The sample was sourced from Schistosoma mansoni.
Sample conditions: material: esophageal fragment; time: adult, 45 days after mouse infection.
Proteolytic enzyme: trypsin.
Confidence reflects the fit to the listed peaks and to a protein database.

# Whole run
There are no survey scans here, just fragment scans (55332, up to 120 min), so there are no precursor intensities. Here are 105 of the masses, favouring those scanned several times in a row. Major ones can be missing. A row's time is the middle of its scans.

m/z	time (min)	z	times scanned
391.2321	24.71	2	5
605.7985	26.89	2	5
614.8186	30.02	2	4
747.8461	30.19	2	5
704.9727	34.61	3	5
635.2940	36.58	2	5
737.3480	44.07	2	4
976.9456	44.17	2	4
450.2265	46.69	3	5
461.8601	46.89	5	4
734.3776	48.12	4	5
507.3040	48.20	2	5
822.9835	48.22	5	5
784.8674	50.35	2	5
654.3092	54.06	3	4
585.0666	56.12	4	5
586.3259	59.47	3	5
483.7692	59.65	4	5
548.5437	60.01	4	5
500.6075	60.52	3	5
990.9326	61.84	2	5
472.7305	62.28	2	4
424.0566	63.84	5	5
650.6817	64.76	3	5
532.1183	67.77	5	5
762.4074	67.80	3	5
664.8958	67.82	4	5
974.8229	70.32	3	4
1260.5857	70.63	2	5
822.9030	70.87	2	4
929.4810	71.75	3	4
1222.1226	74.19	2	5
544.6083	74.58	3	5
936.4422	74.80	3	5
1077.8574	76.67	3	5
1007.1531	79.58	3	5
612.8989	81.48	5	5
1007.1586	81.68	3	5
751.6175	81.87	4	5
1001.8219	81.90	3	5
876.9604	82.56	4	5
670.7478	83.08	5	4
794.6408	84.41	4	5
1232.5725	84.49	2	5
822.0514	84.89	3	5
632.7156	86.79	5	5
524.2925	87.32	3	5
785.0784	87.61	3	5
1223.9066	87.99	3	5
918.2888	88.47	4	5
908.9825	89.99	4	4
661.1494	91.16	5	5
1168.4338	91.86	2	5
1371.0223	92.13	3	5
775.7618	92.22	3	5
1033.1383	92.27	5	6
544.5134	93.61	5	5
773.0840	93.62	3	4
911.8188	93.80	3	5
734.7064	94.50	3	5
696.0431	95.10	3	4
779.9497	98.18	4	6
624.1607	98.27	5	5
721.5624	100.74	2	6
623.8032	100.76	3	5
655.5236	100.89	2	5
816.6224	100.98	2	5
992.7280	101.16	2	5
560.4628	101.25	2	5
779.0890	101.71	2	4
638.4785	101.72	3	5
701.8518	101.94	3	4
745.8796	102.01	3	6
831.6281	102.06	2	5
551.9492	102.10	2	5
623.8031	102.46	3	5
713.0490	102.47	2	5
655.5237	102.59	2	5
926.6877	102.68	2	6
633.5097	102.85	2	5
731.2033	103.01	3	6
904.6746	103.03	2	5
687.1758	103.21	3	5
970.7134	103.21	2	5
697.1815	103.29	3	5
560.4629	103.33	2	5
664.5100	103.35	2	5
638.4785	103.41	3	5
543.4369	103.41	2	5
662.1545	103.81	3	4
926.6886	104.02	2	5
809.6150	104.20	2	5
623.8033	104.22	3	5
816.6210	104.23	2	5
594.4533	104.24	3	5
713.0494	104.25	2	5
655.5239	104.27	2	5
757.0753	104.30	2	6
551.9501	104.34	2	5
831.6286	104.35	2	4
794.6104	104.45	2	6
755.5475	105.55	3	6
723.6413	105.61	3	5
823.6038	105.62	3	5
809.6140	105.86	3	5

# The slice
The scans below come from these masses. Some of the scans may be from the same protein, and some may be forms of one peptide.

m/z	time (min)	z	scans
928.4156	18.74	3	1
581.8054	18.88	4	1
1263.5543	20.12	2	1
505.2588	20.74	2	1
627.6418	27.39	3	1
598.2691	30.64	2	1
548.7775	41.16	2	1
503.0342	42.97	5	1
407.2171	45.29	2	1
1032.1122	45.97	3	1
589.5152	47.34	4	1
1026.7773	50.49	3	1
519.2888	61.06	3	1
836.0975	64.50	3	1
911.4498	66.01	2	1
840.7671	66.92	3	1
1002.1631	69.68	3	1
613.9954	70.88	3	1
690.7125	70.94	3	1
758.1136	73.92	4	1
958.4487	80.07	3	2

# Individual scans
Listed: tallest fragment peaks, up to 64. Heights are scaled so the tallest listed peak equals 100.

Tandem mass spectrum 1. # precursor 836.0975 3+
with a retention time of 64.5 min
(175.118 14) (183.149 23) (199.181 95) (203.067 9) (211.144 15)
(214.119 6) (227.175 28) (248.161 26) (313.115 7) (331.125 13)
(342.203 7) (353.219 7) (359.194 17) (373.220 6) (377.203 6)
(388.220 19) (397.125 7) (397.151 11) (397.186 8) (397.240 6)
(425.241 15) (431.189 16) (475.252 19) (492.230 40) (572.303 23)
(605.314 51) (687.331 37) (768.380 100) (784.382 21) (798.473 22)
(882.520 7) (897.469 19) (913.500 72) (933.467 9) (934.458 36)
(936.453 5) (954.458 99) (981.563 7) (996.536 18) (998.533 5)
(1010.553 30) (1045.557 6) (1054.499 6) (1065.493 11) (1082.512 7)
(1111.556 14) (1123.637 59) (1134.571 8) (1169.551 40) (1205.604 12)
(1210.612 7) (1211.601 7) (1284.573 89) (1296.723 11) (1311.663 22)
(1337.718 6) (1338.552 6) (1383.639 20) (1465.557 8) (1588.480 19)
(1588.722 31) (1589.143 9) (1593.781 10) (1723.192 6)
Suggested sequence: LIDSQKIDPLVDSQWYLDETK (confidence 99%)
Explained peaks: y6 768.380; y7 954.458; a2 199.181; y10 1284.573; b8 913.500; b10 1123.637; y5 605.314; y4 492.230; y9 1169.551; b9 1010.553; b2 227.175; y2 248.161; internal PL-CO 183.149; b7 798.473; y11 1383.639; y3-H2O 359.194; internal PL 211.144; internal DPLV 425.241; internal DSQ 331.125; y8-NH3 1065.493; y13 1593.781; internal DS 203.067; y8 1082.512; internal DSQ-H2O 313.115; b3 342.203; y3 377.203; y7-H2O 936.453
Probable co-eluting peptide: AAAFTSMYQLISPSGK (2+), giving b3 214.119; y4 388.220; y5 475.252; y11 1210.612; y12 1311.663

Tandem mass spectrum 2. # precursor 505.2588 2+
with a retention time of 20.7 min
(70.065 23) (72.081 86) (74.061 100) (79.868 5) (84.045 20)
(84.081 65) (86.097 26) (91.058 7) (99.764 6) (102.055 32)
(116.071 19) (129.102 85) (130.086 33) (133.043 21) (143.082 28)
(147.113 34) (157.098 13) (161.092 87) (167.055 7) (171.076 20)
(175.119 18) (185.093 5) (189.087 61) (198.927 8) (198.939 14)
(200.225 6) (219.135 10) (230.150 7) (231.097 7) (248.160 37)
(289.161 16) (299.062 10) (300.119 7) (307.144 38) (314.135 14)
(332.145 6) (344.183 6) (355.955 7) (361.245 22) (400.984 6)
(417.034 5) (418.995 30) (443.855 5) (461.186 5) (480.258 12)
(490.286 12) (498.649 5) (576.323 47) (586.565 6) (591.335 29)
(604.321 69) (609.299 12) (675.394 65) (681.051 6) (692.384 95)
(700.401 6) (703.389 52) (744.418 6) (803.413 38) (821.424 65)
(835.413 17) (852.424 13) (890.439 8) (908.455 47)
Suggested sequence: TSETTELTK (confidence 99%)
Explained peaks: a1 74.061; y6 692.384; a2 161.092; y1-H2O 129.102; y7 821.424; immonium K-NH3 84.081; b2 189.087; y8 908.455; y7-H2O 803.413; y2 248.160; y1 147.113; y1-NH3 130.086; immonium E 102.055; y5 591.335; immonium L/I 86.097; y3 361.245; b2-H2O 171.076; immonium E-H2O 84.045; internal ETT-H2O 314.135; y4 490.286; y8-H2O 890.439; b3-H2O 300.119; internal ET 231.097; y2-H2O 230.150; internal ETT 332.145; internal TEL 344.183; internal ETTE 461.186

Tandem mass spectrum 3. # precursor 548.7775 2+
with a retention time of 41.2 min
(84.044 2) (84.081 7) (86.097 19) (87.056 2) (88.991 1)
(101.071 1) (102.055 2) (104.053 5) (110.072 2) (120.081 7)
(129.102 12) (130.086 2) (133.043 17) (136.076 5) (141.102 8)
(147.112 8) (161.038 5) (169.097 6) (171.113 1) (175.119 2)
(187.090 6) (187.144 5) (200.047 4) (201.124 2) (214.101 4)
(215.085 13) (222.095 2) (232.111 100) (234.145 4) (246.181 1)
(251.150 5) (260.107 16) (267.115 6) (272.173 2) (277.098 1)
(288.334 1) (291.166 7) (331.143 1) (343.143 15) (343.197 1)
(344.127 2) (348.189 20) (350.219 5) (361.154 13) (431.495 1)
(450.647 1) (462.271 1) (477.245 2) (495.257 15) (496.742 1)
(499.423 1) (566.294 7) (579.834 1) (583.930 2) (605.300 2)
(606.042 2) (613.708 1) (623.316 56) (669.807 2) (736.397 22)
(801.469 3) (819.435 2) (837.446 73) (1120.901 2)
Suggested sequence: C[Carbamidomethyl]VTLGAFGGSK (confidence 99%)
Explained peaks: a2 232.111; y9 837.446; y7 623.316; y8 736.397; y4 348.189; immonium L/I 86.097; a1 133.043; b2 260.107; b3-H2O 343.143; y5 495.257; b3 361.154; y1-H2O 129.102; y1 147.112; immonium K-NH3 84.081; immonium F 120.081; y3 291.166; y6 566.294; y2 234.145; internal VT 201.124; y9-H2O 819.435; y7-H2O 605.300; y1-NH3 130.086; y5-H2O 477.245; internal LG 171.113; internal TLGA 343.197

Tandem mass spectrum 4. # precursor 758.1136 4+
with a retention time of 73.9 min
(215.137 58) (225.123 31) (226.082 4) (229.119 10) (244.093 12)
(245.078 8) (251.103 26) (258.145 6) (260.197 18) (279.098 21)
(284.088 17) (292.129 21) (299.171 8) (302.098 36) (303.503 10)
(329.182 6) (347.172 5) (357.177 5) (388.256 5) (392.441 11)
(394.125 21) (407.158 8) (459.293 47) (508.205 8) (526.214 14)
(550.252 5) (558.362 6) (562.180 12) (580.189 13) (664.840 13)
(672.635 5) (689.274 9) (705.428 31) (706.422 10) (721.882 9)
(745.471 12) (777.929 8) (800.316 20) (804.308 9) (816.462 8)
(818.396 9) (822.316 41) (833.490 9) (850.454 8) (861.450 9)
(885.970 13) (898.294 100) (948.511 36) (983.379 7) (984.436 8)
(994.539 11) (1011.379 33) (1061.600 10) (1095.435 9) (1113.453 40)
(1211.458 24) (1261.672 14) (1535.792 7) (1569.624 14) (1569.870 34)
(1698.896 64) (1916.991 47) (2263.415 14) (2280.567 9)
Suggested sequence: ELGEDYDYQFAGSLLGEMHEISTLRR (confidence 60%)
Explained peaks: y15 1698.896; a2 215.137; y17 1916.991; b7 822.316; b9 1113.453; internal GED 302.098; b2-H2O 225.123; internal DYD 394.125; internal GED-H2O 284.088; b5-H2O 526.214; y11^2 664.840; y6 745.471; y8-NH3 994.539; b6-H2O 689.274; b9-H2O 1095.435; b7-H2O 804.308; internal DYQ 407.158; y13^2 777.929; internal GSL 258.145; internal AGSL 329.182; internal QFA 347.172

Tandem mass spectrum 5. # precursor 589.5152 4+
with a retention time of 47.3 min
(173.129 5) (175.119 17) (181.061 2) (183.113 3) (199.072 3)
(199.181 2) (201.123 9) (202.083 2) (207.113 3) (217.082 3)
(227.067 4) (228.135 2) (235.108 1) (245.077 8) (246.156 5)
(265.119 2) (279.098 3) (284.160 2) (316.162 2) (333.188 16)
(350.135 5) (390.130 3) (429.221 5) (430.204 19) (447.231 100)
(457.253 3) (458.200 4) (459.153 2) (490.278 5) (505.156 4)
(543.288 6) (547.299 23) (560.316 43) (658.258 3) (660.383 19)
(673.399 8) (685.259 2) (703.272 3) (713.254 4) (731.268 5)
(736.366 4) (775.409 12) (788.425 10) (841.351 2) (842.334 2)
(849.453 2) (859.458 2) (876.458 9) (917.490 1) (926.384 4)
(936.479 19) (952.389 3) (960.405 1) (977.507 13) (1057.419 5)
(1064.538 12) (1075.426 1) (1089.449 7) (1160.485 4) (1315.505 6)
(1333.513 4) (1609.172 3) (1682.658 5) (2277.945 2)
Suggested sequence: EDYDAHKTDEEYADLLNSAR (confidence 99%)
Explained peaks: y4 447.231; y5 560.316; y4-NH3 430.204; y1 175.119; y3 333.188; y7 788.425; y6 673.399; b2 245.077; b11-H2O 1315.505; y5-NH3 543.288; b9-H2O 1057.419; internal YDA 350.135; b6 731.268; y2 246.156; y4-H2O 429.221; b14 1682.658; b2-H2O 227.067; b4-H2O 505.156; b11 1333.513; b6-H2O 713.254; a2 217.082; internal YA-CO 207.113; a6 703.272; internal DY 279.098; b3-H2O 390.130; b11-H2O^2 658.258; b7-H2O 841.351; y3-NH3 316.162; internal NS 202.083; y8 859.458; b7-NH3 842.334; internal LN 228.135; internal YA 235.108; b8 960.405; b9 1075.426

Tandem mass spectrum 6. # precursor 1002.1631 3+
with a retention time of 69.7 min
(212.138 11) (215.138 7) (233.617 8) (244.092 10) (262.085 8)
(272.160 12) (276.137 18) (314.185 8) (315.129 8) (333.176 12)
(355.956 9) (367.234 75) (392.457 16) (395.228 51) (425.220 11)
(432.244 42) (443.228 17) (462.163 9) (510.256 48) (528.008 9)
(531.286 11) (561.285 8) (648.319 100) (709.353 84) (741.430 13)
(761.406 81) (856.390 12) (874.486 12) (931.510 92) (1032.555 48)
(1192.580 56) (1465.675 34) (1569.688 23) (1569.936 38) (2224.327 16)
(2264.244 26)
Suggested sequence: [Gln->pyro-Glu]-QGLIDQAM[Oxidation]KPPFTLGSEC[Carbamidomethyl]TGIISEVGEK (confidence 99%)
Explained peaks: y6 648.319; y9 931.510; b7 709.353; y7 761.406; a4 367.234; y11 1192.580; b4 395.228; y10 1032.555; b5 510.256; y4 432.244; y14 1465.675; internal M[Oxidation]K 276.137; internal PPFT 443.228; b8 856.390; internal TLG 272.160; y3 333.176; y8 874.486; internal DQ 244.092; internal DQAM[Oxidation] 462.163; y5 561.285; internal C[Carbamidomethyl]T 262.085; internal DQA 315.129; internal TL 215.138

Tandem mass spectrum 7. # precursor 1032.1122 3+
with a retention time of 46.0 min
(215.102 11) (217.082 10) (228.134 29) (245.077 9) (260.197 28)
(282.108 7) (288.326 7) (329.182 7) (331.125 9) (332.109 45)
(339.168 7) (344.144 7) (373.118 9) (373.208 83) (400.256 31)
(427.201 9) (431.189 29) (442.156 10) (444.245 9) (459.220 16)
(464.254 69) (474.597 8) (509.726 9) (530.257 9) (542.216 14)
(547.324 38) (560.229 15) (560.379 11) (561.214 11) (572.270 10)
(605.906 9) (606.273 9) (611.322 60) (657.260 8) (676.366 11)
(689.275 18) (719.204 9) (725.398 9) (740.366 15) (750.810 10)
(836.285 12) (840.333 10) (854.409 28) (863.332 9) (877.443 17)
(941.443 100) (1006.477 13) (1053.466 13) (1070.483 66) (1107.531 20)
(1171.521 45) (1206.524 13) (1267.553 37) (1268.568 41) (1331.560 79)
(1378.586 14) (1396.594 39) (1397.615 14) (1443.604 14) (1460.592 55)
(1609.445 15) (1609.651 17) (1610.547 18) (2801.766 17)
Suggested sequence: INTDQTNSTTQSEDVEC[Carbamidomethyl]TESNEFGM[Oxidation]IK (confidence 99%)
Explained peaks: y8 941.443; y11 1331.560; y4 464.254; y9 1070.483; y5 611.322; y12 1460.592; internal SED 332.109; y10 1171.521; y5-CH4SO 547.324; y4-CH4SO 400.256; b2 228.134; internal QTNS 431.189; y7 854.409; y2 260.197; y10-CH4SO 1107.531; y8-CH4SO 877.443; y6 740.366; y9-NH3 1053.466; y6-CH4SO 676.366; internal DV 215.102; internal TD 217.082; b5 572.270; internal NTD 331.125; internal ED 245.077; internal EDV 344.144; b3 329.182

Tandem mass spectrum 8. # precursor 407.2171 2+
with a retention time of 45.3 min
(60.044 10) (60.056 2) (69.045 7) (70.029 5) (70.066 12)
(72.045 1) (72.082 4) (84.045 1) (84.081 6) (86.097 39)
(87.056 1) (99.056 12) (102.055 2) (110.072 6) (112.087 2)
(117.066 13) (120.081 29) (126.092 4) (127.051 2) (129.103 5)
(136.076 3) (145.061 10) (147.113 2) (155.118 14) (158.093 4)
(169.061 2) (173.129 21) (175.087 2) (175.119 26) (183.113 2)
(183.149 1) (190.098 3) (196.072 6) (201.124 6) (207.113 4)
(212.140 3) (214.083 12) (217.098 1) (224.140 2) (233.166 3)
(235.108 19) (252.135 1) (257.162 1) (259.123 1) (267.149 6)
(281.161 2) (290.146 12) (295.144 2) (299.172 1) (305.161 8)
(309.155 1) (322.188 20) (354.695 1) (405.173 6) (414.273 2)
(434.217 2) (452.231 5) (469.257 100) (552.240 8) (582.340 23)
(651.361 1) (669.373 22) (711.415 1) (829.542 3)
Suggested sequence: GSSLFFR (confidence 99%)
Explained peaks: y3 469.257; immonium L/I 86.097; immonium F 120.081; y1 175.119; y4 582.340; y5 669.373; internal SL-CO 173.129; y2 322.188; a2 117.066; b3-H2O 214.083; immonium S 60.044; b2 145.061; y2-NH3 305.161; internal SL 201.124; internal FF-CO 267.149; y3-NH3 452.231; y1-NH3 158.093; b2-H2O 127.051; internal SL-H2O 183.113; immonium R-NH3 112.087; internal FF 295.144; y5-H2O 651.361

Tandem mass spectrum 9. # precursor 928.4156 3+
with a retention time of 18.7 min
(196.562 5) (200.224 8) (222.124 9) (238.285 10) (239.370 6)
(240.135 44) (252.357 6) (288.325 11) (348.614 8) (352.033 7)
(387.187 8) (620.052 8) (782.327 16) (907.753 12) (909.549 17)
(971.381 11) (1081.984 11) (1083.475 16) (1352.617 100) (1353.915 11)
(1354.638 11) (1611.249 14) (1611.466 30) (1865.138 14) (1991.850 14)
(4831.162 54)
Suggested sequence: EKEAEEGTDNAEKPTADETSTNSTTK (confidence 60%)
Explained peaks: y13 1352.617; b2-H2O 240.135; y10 1083.475; b9-H2O 971.381; b3 387.187

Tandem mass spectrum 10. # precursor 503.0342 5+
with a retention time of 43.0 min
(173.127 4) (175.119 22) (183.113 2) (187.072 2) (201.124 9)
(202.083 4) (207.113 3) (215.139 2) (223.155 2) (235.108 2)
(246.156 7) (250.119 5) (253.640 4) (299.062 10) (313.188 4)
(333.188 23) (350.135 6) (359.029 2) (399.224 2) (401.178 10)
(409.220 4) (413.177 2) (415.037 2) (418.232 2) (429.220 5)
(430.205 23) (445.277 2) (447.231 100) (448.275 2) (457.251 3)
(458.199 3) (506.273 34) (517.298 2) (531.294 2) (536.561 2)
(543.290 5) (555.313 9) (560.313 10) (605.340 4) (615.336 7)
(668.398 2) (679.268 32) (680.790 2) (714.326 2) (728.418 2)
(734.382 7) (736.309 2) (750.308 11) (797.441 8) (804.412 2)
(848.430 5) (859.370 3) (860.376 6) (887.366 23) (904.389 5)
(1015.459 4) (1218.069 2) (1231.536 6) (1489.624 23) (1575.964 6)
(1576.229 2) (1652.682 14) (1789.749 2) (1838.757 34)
Against scan 5, this peptide measures about 156.10 Da heavier. Recurring here: that scan's y1, y2, y3, y4 and y5. Moved by the same mass: that scan's b2 to 401.178 (b3 here), b6 to 887.366 (b7 here), b9 to 1231.536 (b10 here), b11 to 1489.624 (b12 here), b14 to 1838.757 (b15 here).
Suggested sequence: REDYDAHKTDEEYADLLNSAR (confidence 99%)
Explained peaks: y4 447.231; b15 1838.757; b5 679.268; y3 333.188; b12 1489.624; b7 887.366; y4-NH3 430.205; y1 175.119; b13 1652.682; b6 750.308; b3 401.178; y5 560.313; y2 246.156; b10 1231.536; internal YDA 350.135; y4-H2O 429.220; y5-NH3 543.290; b8 1015.459; internal NS 202.083; a7 859.370; internal YA-CO 207.113; internal YA 235.108; internal DA 187.072; b11^2 680.790; b12-H2O^2 736.309

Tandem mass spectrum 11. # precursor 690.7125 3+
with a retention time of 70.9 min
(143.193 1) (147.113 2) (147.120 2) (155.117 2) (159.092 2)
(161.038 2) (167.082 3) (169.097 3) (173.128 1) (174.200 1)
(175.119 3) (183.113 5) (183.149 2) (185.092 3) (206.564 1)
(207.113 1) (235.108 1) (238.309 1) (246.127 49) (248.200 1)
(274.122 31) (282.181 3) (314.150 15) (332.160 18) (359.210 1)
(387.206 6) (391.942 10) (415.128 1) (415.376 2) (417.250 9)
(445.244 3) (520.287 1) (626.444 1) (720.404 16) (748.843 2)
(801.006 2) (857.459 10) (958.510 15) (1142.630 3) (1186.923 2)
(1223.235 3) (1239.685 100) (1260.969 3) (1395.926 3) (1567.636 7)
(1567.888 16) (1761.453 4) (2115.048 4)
Suggested sequence: C[Carbamidomethyl]LIPSFIPAITHPLTYAR (confidence 90%)
Explained peaks: y11 1239.685; a2 246.127; b2 274.122; internal PSF 332.160; y6 720.404; y8 958.510; internal PSF-H2O 314.150; y7 857.459; b3 387.206; y10 1142.630; internal PS 185.092; internal PS-H2O 167.082; y1 175.119; internal IPSF 445.244; internal IPA 282.181; internal PA 169.097; internal PAITH 520.287; a3 359.210; internal SF-CO 207.113; internal SF 235.108

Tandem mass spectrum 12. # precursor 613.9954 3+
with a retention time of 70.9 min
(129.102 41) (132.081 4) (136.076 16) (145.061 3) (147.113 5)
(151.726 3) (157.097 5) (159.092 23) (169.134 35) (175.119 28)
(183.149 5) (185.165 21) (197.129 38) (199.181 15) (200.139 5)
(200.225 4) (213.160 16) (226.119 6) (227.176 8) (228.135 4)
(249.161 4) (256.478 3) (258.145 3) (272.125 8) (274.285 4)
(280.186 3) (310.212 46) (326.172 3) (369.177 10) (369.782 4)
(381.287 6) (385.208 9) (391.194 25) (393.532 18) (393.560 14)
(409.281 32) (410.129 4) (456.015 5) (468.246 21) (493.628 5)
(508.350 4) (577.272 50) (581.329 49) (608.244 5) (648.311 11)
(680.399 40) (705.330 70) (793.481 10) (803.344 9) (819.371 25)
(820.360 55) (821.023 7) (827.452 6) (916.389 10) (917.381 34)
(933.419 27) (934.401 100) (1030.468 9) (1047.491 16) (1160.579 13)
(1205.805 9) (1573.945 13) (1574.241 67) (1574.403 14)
Suggested sequence: VGDPVIVLLNN[Deamidated]GAWSER (confidence 98%)
Explained peaks: y8 934.401; y6 705.330; y7 820.360; y4 577.272; b6 581.329; internal PVI 310.212; a2 129.102; b7 680.399; internal PV 197.129; internal PV-CO 169.134; y8-NH3 917.381; internal PVIV 409.281; y1 175.119; y3 391.194; immonium W 159.092; internal VI-CO 185.165; b5 468.246; internal VI 213.160; y9 1047.491; internal LL-CO 199.181; y10 1160.579; y5 648.311; y8-H2O 916.389; b4 369.177; b8 793.481; y9-NH3 1030.468; internal LL 227.176; b3 272.125; internal LN-CO 200.139; b2 157.097; internal LN 228.135

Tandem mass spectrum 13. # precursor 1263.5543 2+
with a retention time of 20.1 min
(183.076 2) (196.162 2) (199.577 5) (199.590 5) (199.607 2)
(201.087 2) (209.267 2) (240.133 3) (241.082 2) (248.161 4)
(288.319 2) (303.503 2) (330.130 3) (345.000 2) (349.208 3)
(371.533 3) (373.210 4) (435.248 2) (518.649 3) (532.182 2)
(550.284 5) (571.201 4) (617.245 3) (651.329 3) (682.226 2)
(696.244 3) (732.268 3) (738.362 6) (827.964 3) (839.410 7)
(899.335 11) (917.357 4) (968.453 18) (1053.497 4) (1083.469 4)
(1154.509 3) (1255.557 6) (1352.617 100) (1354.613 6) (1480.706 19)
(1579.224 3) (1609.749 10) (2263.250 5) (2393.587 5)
Suggested sequence: EAEEGTDNAEKPTADETSTNSTTK (confidence 99%)
Explained peaks: y13 1352.617; y14 1480.706; y9 968.453; b9-H2O 899.335; y15 1609.749; y8 839.410; y7 738.362; y12 1255.557; y5 550.284; y10 1083.469; y2 248.161; b9 917.357; y3 349.208; y11 1154.509; b7 732.268; y6 651.329; b3 330.130; b6 617.245; b2 201.087; b2-H2O 183.076

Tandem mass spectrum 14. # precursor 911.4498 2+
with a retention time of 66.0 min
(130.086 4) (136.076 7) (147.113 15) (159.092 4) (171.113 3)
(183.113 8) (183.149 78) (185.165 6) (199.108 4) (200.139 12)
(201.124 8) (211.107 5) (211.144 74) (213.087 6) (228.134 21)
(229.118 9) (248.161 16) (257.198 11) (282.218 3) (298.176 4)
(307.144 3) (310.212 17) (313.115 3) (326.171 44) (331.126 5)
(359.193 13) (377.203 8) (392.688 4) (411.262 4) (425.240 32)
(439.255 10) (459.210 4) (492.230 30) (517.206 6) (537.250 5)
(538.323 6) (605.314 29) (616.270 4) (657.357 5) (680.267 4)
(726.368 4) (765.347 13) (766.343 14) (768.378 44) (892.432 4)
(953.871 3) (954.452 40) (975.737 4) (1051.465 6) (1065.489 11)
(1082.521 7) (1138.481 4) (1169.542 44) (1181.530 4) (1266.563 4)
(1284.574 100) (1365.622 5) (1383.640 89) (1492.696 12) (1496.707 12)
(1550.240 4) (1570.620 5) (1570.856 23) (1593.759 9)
Against scan 1, the neutral mass is about 684.39 Da lighter. Shared peaks include scan 1's y4, y5, y6, y7, y8, y9, y10 and y11. Shifted by that mass: scan 1's b8 to 229.118 (b2 here), b9 to 326.171 (b3 here), b10 to 439.255 (b4 here).
Suggested sequence: IDPLVDSQWYLDETK (confidence 99%)
Explained peaks: y10 1284.574; y11 1383.640; internal PL-CO 183.149; internal PL 211.144; y9 1169.542; b3 326.171; y6 768.378; y7 954.452; internal DPLV 425.240; y4 492.230; y5 605.314; internal PLV 310.212; y2 248.161; y1 147.113; y3-H2O 359.193; y8-NH3 1065.489; b4 439.255; b2 229.118; a2 201.124; y3 377.203; immonium Y 136.076; y8 1082.521; internal DP 213.087; internal DSQW 517.206; b5 538.323; b2-H2O 211.107; internal DSQ 331.126; y11-H2O 1365.622; a3 298.176; y1-NH3 130.086; a4 411.262; immonium W 159.092; internal LDET 459.210; y10-H2O 1266.563; internal DSQ-H2O 313.115

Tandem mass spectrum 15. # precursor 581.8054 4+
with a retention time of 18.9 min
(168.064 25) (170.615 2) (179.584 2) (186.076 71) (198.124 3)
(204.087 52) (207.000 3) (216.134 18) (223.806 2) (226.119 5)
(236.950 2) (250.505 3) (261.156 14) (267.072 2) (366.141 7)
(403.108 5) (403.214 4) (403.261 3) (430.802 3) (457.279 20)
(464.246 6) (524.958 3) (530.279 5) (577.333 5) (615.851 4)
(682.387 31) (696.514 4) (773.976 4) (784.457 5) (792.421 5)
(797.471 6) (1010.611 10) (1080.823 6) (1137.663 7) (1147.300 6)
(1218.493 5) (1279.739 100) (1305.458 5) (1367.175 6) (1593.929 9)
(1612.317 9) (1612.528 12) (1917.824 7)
Suggested sequence: none found

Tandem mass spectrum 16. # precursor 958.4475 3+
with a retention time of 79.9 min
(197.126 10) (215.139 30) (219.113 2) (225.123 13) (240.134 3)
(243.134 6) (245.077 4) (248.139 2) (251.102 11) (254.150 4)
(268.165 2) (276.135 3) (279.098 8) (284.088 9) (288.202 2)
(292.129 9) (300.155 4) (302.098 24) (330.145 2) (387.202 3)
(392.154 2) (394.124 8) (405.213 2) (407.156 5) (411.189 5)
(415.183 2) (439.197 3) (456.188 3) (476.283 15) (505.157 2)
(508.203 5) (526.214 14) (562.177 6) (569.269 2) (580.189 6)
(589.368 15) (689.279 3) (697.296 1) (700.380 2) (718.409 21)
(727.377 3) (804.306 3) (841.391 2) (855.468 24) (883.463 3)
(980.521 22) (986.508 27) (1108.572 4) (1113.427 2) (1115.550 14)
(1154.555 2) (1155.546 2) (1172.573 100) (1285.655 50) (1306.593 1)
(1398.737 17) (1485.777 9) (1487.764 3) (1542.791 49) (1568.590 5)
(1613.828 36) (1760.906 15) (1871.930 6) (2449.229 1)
Suggested sequence: ELGEDYDYQFAGSLLGEMHEISTLR (confidence 99%)
Explained peaks: y10 1172.573; y11 1285.655; y14 1542.791; y15 1613.828; a2 215.139; y8 986.508; y7 855.468; internal GED 302.098; y6 718.409; y12 1398.737; y4 476.283; y16 1760.906; y5 589.368; y9 1115.550; b5-H2O 526.214; b2-H2O 225.123; internal DY-CO 251.102; y13 1485.777; internal GED-H2O 284.088; internal YQ 292.129; internal DY 279.098; internal DYD 394.124; y17-NH3 1871.930; b2 243.134; internal DYQ 407.156; b4-H2O 411.189; internal ED 245.077; b3 300.155; internal QF 276.135; internal YQF 439.197; b7-H2O 804.306; b6-H2O 689.279; y10-NH3 1155.546; y2 288.202; internal QF-CO 248.139; internal FA 219.113; internal LGED 415.183; y10-H2O 1154.555; b9 1113.427

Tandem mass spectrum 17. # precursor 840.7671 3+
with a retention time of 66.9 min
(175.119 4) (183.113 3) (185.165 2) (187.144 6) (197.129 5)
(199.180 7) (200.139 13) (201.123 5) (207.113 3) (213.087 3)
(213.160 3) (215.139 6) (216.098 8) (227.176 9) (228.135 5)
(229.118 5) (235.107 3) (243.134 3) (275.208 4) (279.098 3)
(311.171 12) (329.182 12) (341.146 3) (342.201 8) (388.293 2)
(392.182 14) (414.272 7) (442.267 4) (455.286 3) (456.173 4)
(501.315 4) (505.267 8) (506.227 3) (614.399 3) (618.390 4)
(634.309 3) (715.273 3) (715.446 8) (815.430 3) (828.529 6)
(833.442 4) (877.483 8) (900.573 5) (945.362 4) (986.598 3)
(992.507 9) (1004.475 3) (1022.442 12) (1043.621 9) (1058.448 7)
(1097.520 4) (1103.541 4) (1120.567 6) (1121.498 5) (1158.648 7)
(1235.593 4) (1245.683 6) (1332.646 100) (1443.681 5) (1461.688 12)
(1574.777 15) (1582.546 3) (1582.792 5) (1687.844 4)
Suggested sequence: LTNIYDILLEPDQDC[Carbamidomethyl]VTEIKK (confidence 99%)
Explained peaks: y11 1332.646; y13 1574.777; internal IYD 392.182; internal NI-CO 200.139; b3 329.182; b3-H2O 311.171; y12 1461.688; internal IL 227.176; y8 992.507; internal DIL 342.201; y7 877.483; internal TN 216.098; internal IYDI 505.267; internal IL-CO 199.180; a4 414.272; a2 187.144; y9 1120.567; b2 215.139; internal VT 201.123; internal NI 228.135; y12-H2O 1443.681; internal DI 229.118; b2-H2O 197.129; b4 442.267; y10 1235.593; internal PDQD 456.173; y2 275.208; b7 833.442; y9-NH3 1103.541; internal NIYD 506.227; internal DILL 455.286; internal YD 279.098; internal LE 243.134; internal VT-H2O 183.113; internal PD 213.087; b7-H2O 815.430; internal PDQDC[Carbamidomethyl]V 715.273; internal PDQ 341.146; y3 388.293

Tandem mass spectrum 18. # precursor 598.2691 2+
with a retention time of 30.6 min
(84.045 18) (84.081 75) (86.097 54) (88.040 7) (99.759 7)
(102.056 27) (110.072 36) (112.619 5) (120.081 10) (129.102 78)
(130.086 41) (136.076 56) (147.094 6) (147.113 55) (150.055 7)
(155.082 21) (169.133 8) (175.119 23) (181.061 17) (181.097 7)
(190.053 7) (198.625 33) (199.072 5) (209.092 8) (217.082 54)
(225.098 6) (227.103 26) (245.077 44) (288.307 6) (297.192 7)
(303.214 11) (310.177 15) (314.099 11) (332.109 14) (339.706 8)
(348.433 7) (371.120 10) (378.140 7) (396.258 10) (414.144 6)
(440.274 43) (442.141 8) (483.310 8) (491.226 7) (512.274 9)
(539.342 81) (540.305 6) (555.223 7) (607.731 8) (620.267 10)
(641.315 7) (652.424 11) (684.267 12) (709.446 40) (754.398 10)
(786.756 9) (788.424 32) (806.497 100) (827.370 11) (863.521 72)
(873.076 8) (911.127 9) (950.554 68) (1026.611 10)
Suggested sequence: [Acetyl]-M[Oxidation]DHLETTYK (confidence 99%)
Explained peaks: y1-H2O 129.102; immonium K-NH3 84.081; immonium Y 136.076; y1 147.113; immonium L/I 86.097; y1-NH3 130.086; immonium H 110.072; immonium E 102.056; immonium E-H2O 84.045; y2 310.177; b5 684.267; y6 754.398; b5-CH4SO 620.267; y4 512.274; b3 442.141; b4-CH4SO 491.226; y5 641.315; b1 190.053; b3-CH4SO 378.140; b4 555.223; immonium D 88.040; a3 414.144

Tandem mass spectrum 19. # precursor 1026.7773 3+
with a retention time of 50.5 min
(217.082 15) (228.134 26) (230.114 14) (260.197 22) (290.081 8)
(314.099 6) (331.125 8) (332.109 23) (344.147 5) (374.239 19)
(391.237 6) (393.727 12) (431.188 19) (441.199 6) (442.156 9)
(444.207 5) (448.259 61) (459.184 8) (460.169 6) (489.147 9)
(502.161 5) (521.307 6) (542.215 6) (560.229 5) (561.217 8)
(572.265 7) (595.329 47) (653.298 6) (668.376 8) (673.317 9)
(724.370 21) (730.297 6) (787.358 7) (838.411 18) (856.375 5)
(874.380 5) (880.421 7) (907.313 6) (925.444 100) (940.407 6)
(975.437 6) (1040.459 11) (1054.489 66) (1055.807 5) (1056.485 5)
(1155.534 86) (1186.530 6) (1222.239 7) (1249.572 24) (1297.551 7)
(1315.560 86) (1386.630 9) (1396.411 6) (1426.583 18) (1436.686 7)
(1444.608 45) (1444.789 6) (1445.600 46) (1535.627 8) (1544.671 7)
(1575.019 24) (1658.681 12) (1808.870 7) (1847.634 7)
Compared with scan 7, this peptide measures about 16.00 Da lighter. Recurring here: that scan's b2, b5 and y2. Shifted by that mass: that scan's y4 to 448.259, y5 to 595.329, y6 to 724.370, y7 to 838.411, y8 to 925.444.
Suggested sequence: INTDQTNSTTQSEDVEC[Carbamidomethyl]TESNEFGMIK (confidence 99%)
Explained peaks: y8 925.444; y11 1315.560; y10 1155.534; y9 1054.489; y4 448.259; y5 595.329; y12+i 1445.600; y12 1444.608; b2 228.134; internal SED 332.109; y2 260.197; y6 724.370; internal QTNS 431.188; y7 838.411; internal TD 217.082; internal QT 230.114; b6 673.317; internal NTDQ 459.184; internal EC[Carbamidomethyl] 290.081; internal NTD 331.125; b5 572.265; b7 787.358; y11-H2O 1297.551; y3 391.237; b11-H2O 1186.530; b9 975.437; internal SED-H2O 314.099; internal QSED 460.169; internal EDV 344.147; b4 444.207; b8-H2O 856.375

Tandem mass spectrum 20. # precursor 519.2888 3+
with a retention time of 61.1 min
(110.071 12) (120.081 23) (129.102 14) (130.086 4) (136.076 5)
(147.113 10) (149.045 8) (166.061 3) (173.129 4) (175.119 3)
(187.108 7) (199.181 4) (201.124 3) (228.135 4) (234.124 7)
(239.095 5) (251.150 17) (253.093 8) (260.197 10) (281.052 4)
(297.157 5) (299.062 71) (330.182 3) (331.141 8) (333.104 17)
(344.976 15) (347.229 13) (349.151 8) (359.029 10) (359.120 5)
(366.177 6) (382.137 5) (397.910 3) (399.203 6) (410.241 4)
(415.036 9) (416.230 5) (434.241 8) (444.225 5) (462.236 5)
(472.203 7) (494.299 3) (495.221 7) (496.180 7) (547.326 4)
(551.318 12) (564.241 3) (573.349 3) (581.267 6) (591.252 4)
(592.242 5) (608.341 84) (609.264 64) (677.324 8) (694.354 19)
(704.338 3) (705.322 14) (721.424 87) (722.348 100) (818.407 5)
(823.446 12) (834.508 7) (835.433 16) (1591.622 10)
Suggested sequence: LHDENLLLGGFSLK (confidence 99%)
Explained peaks: b6 722.348; y7 721.424; y6 608.341; b5 609.264; immonium F 120.081; a6 694.354; b2 251.150; b7 835.433; b6-NH3 705.322; y1-H2O 129.102; y3 347.229; y5 551.318; immonium H 110.071; y1 147.113; y2 260.197; internal GGFS 349.151; internal HD 253.093; internal DENL 472.203; b4 495.221; internal HDEN 496.180; y8 834.508; a5 581.267; b3 366.177; internal DEN 359.120; b7-NH3 818.407; b5-NH3 592.242; internal HDE 382.137; y1-NH3 130.086; b5-H2O 591.252; internal NL 228.135; internal SL-CO 173.129; y4 494.299; b6-H2O 704.338; internal SL 201.124

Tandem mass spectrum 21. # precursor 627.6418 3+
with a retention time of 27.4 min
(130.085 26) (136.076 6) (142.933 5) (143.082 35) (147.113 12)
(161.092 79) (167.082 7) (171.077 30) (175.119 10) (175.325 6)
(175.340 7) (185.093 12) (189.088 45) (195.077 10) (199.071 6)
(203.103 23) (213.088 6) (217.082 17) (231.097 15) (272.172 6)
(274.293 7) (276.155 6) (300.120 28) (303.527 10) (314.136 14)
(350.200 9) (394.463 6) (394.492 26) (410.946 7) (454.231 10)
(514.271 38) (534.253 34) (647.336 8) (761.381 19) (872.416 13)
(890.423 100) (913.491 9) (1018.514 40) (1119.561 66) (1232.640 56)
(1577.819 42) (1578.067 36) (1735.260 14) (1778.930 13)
Compared with scan 2, the neutral mass is about 871.40 Da heavier. The peaks in common include that scan's b2 and y1. Moved by the same mass: scan 2's y2 to 1119.561 (y10 here), y3 to 1232.640 (y11 here).
Suggested sequence: TSETTELTKENINGSEK (confidence 99%)
Explained peaks: y8 890.423; a2 161.092; y10 1119.561; y11 1232.640; b2 189.088; y9 1018.514; y5 534.253; b2-H2O 171.077; b3-H2O 300.120; y1-NH3 130.085; internal TT 203.103; y7 761.381; internal SE 217.082; internal ET 231.097; y8-H2O 872.416; y1 147.113; internal TT-H2O 185.093; y6 647.336; internal ET-H2O 213.088; y2 276.155; internal SE-H2O 199.071

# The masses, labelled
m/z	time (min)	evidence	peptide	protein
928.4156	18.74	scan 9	EKEAEEGTDNAEKPTADETSTNSTTK (uncertain)	PKS_ER domain-containing protein (A0A5K4F542), if the peptide is right
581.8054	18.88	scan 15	unknown	-
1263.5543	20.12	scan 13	EAEEGTDNAEKPTADETSTNSTTK	PKS_ER domain-containing protein (A0A5K4F542)
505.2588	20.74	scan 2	TSETTELTK	PKS_ER domain-containing protein (A0A5K4F542)
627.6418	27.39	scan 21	TSETTELTKENINGSEK	PKS_ER domain-containing protein (A0A5K4F542)
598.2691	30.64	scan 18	[Acetyl]-M[Oxidation]DHLETTYK	Putative mitochondrial carrier (A0A3Q0KTZ0)
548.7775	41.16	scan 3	C[Carbamidomethyl]VTLGAFGGSK	PKS_ER domain-containing protein (A0A5K4F542)
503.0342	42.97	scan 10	REDYDAHKTDEEYADLLNSAR	PwLAP aminopeptidase (M17 family) (A0A5K4F847)
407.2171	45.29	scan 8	GSSLFFR	Putative mitochondrial carrier (A0A3Q0KTZ0)
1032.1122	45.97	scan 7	INTDQTNSTTQSEDVEC[Carbamidomethyl]TESNEFGM[Oxidation]IK	PKS_ER domain-containing protein (A0A5K4F542)
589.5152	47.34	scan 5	EDYDAHKTDEEYADLLNSAR	PwLAP aminopeptidase (M17 family) (A0A5K4F847)
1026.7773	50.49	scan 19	INTDQTNSTTQSEDVEC[Carbamidomethyl]TESNEFGMIK	PKS_ER domain-containing protein (A0A5K4F542)
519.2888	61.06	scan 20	LHDENLLLGGFSLK	PKS_ER domain-containing protein (A0A5K4F542)
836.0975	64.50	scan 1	LIDSQKIDPLVDSQWYLDETK	PKS_ER domain-containing protein (A0A5K4F542)
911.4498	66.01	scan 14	IDPLVDSQWYLDETK	PKS_ER domain-containing protein (A0A5K4F542)
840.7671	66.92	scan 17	LTNIYDILLEPDQDC[Carbamidomethyl]VTEIKK	PKS_ER domain-containing protein (A0A5K4F542)
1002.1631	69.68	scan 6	[Gln->pyro-Glu]-QGLIDQAM[Oxidation]KPPFTLGSEC[Carbamidomethyl]TGIISEVGEK	PKS_ER domain-containing protein (A0A5K4F542)
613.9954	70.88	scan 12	VGDPVIVLLNN[Deamidated]GAWSER	PKS_ER domain-containing protein (A0A5K4F542)
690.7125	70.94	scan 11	C[Carbamidomethyl]LIPSFIPAITHPLTYAR	Putative mitochondrial carrier (A0A3Q0KTZ0)
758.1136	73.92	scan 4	ELGEDYDYQFAGSLLGEMHEISTLRR (uncertain)	PwLAP aminopeptidase (M17 family) (A0A5K4F847), if the peptide is right
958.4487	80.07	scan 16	ELGEDYDYQFAGSLLGEMHEISTLR	PwLAP aminopeptidase (M17 family) (A0A5K4F847)

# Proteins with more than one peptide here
- Scans 1, 2, 3, 6, 7, 12, 13, 14, 17, 19, 20 and 21: 11 peptides of PKS_ER domain-containing protein (A0A5K4F542). These scans cover residues 1664-1680, 1687-1697, 1736-1763, 1769-1785, 1794-1820, 1950-1970, 2035-2048, 2075-2095 and 2120-2143 of its 2143 residues. Scan 9 may belong here too.
- Scans 5, 10 and 16: 3 peptides of PwLAP aminopeptidase (M17 family) (A0A5K4F847). These scans cover residues 453-498 of its 575 residues. Scan 4 may belong here too.
- Scans 8, 11 and 18: 3 peptides of Putative mitochondrial carrier (A0A3Q0KTZ0). These scans cover residues 1-27 and 277-283 of its 297 residues.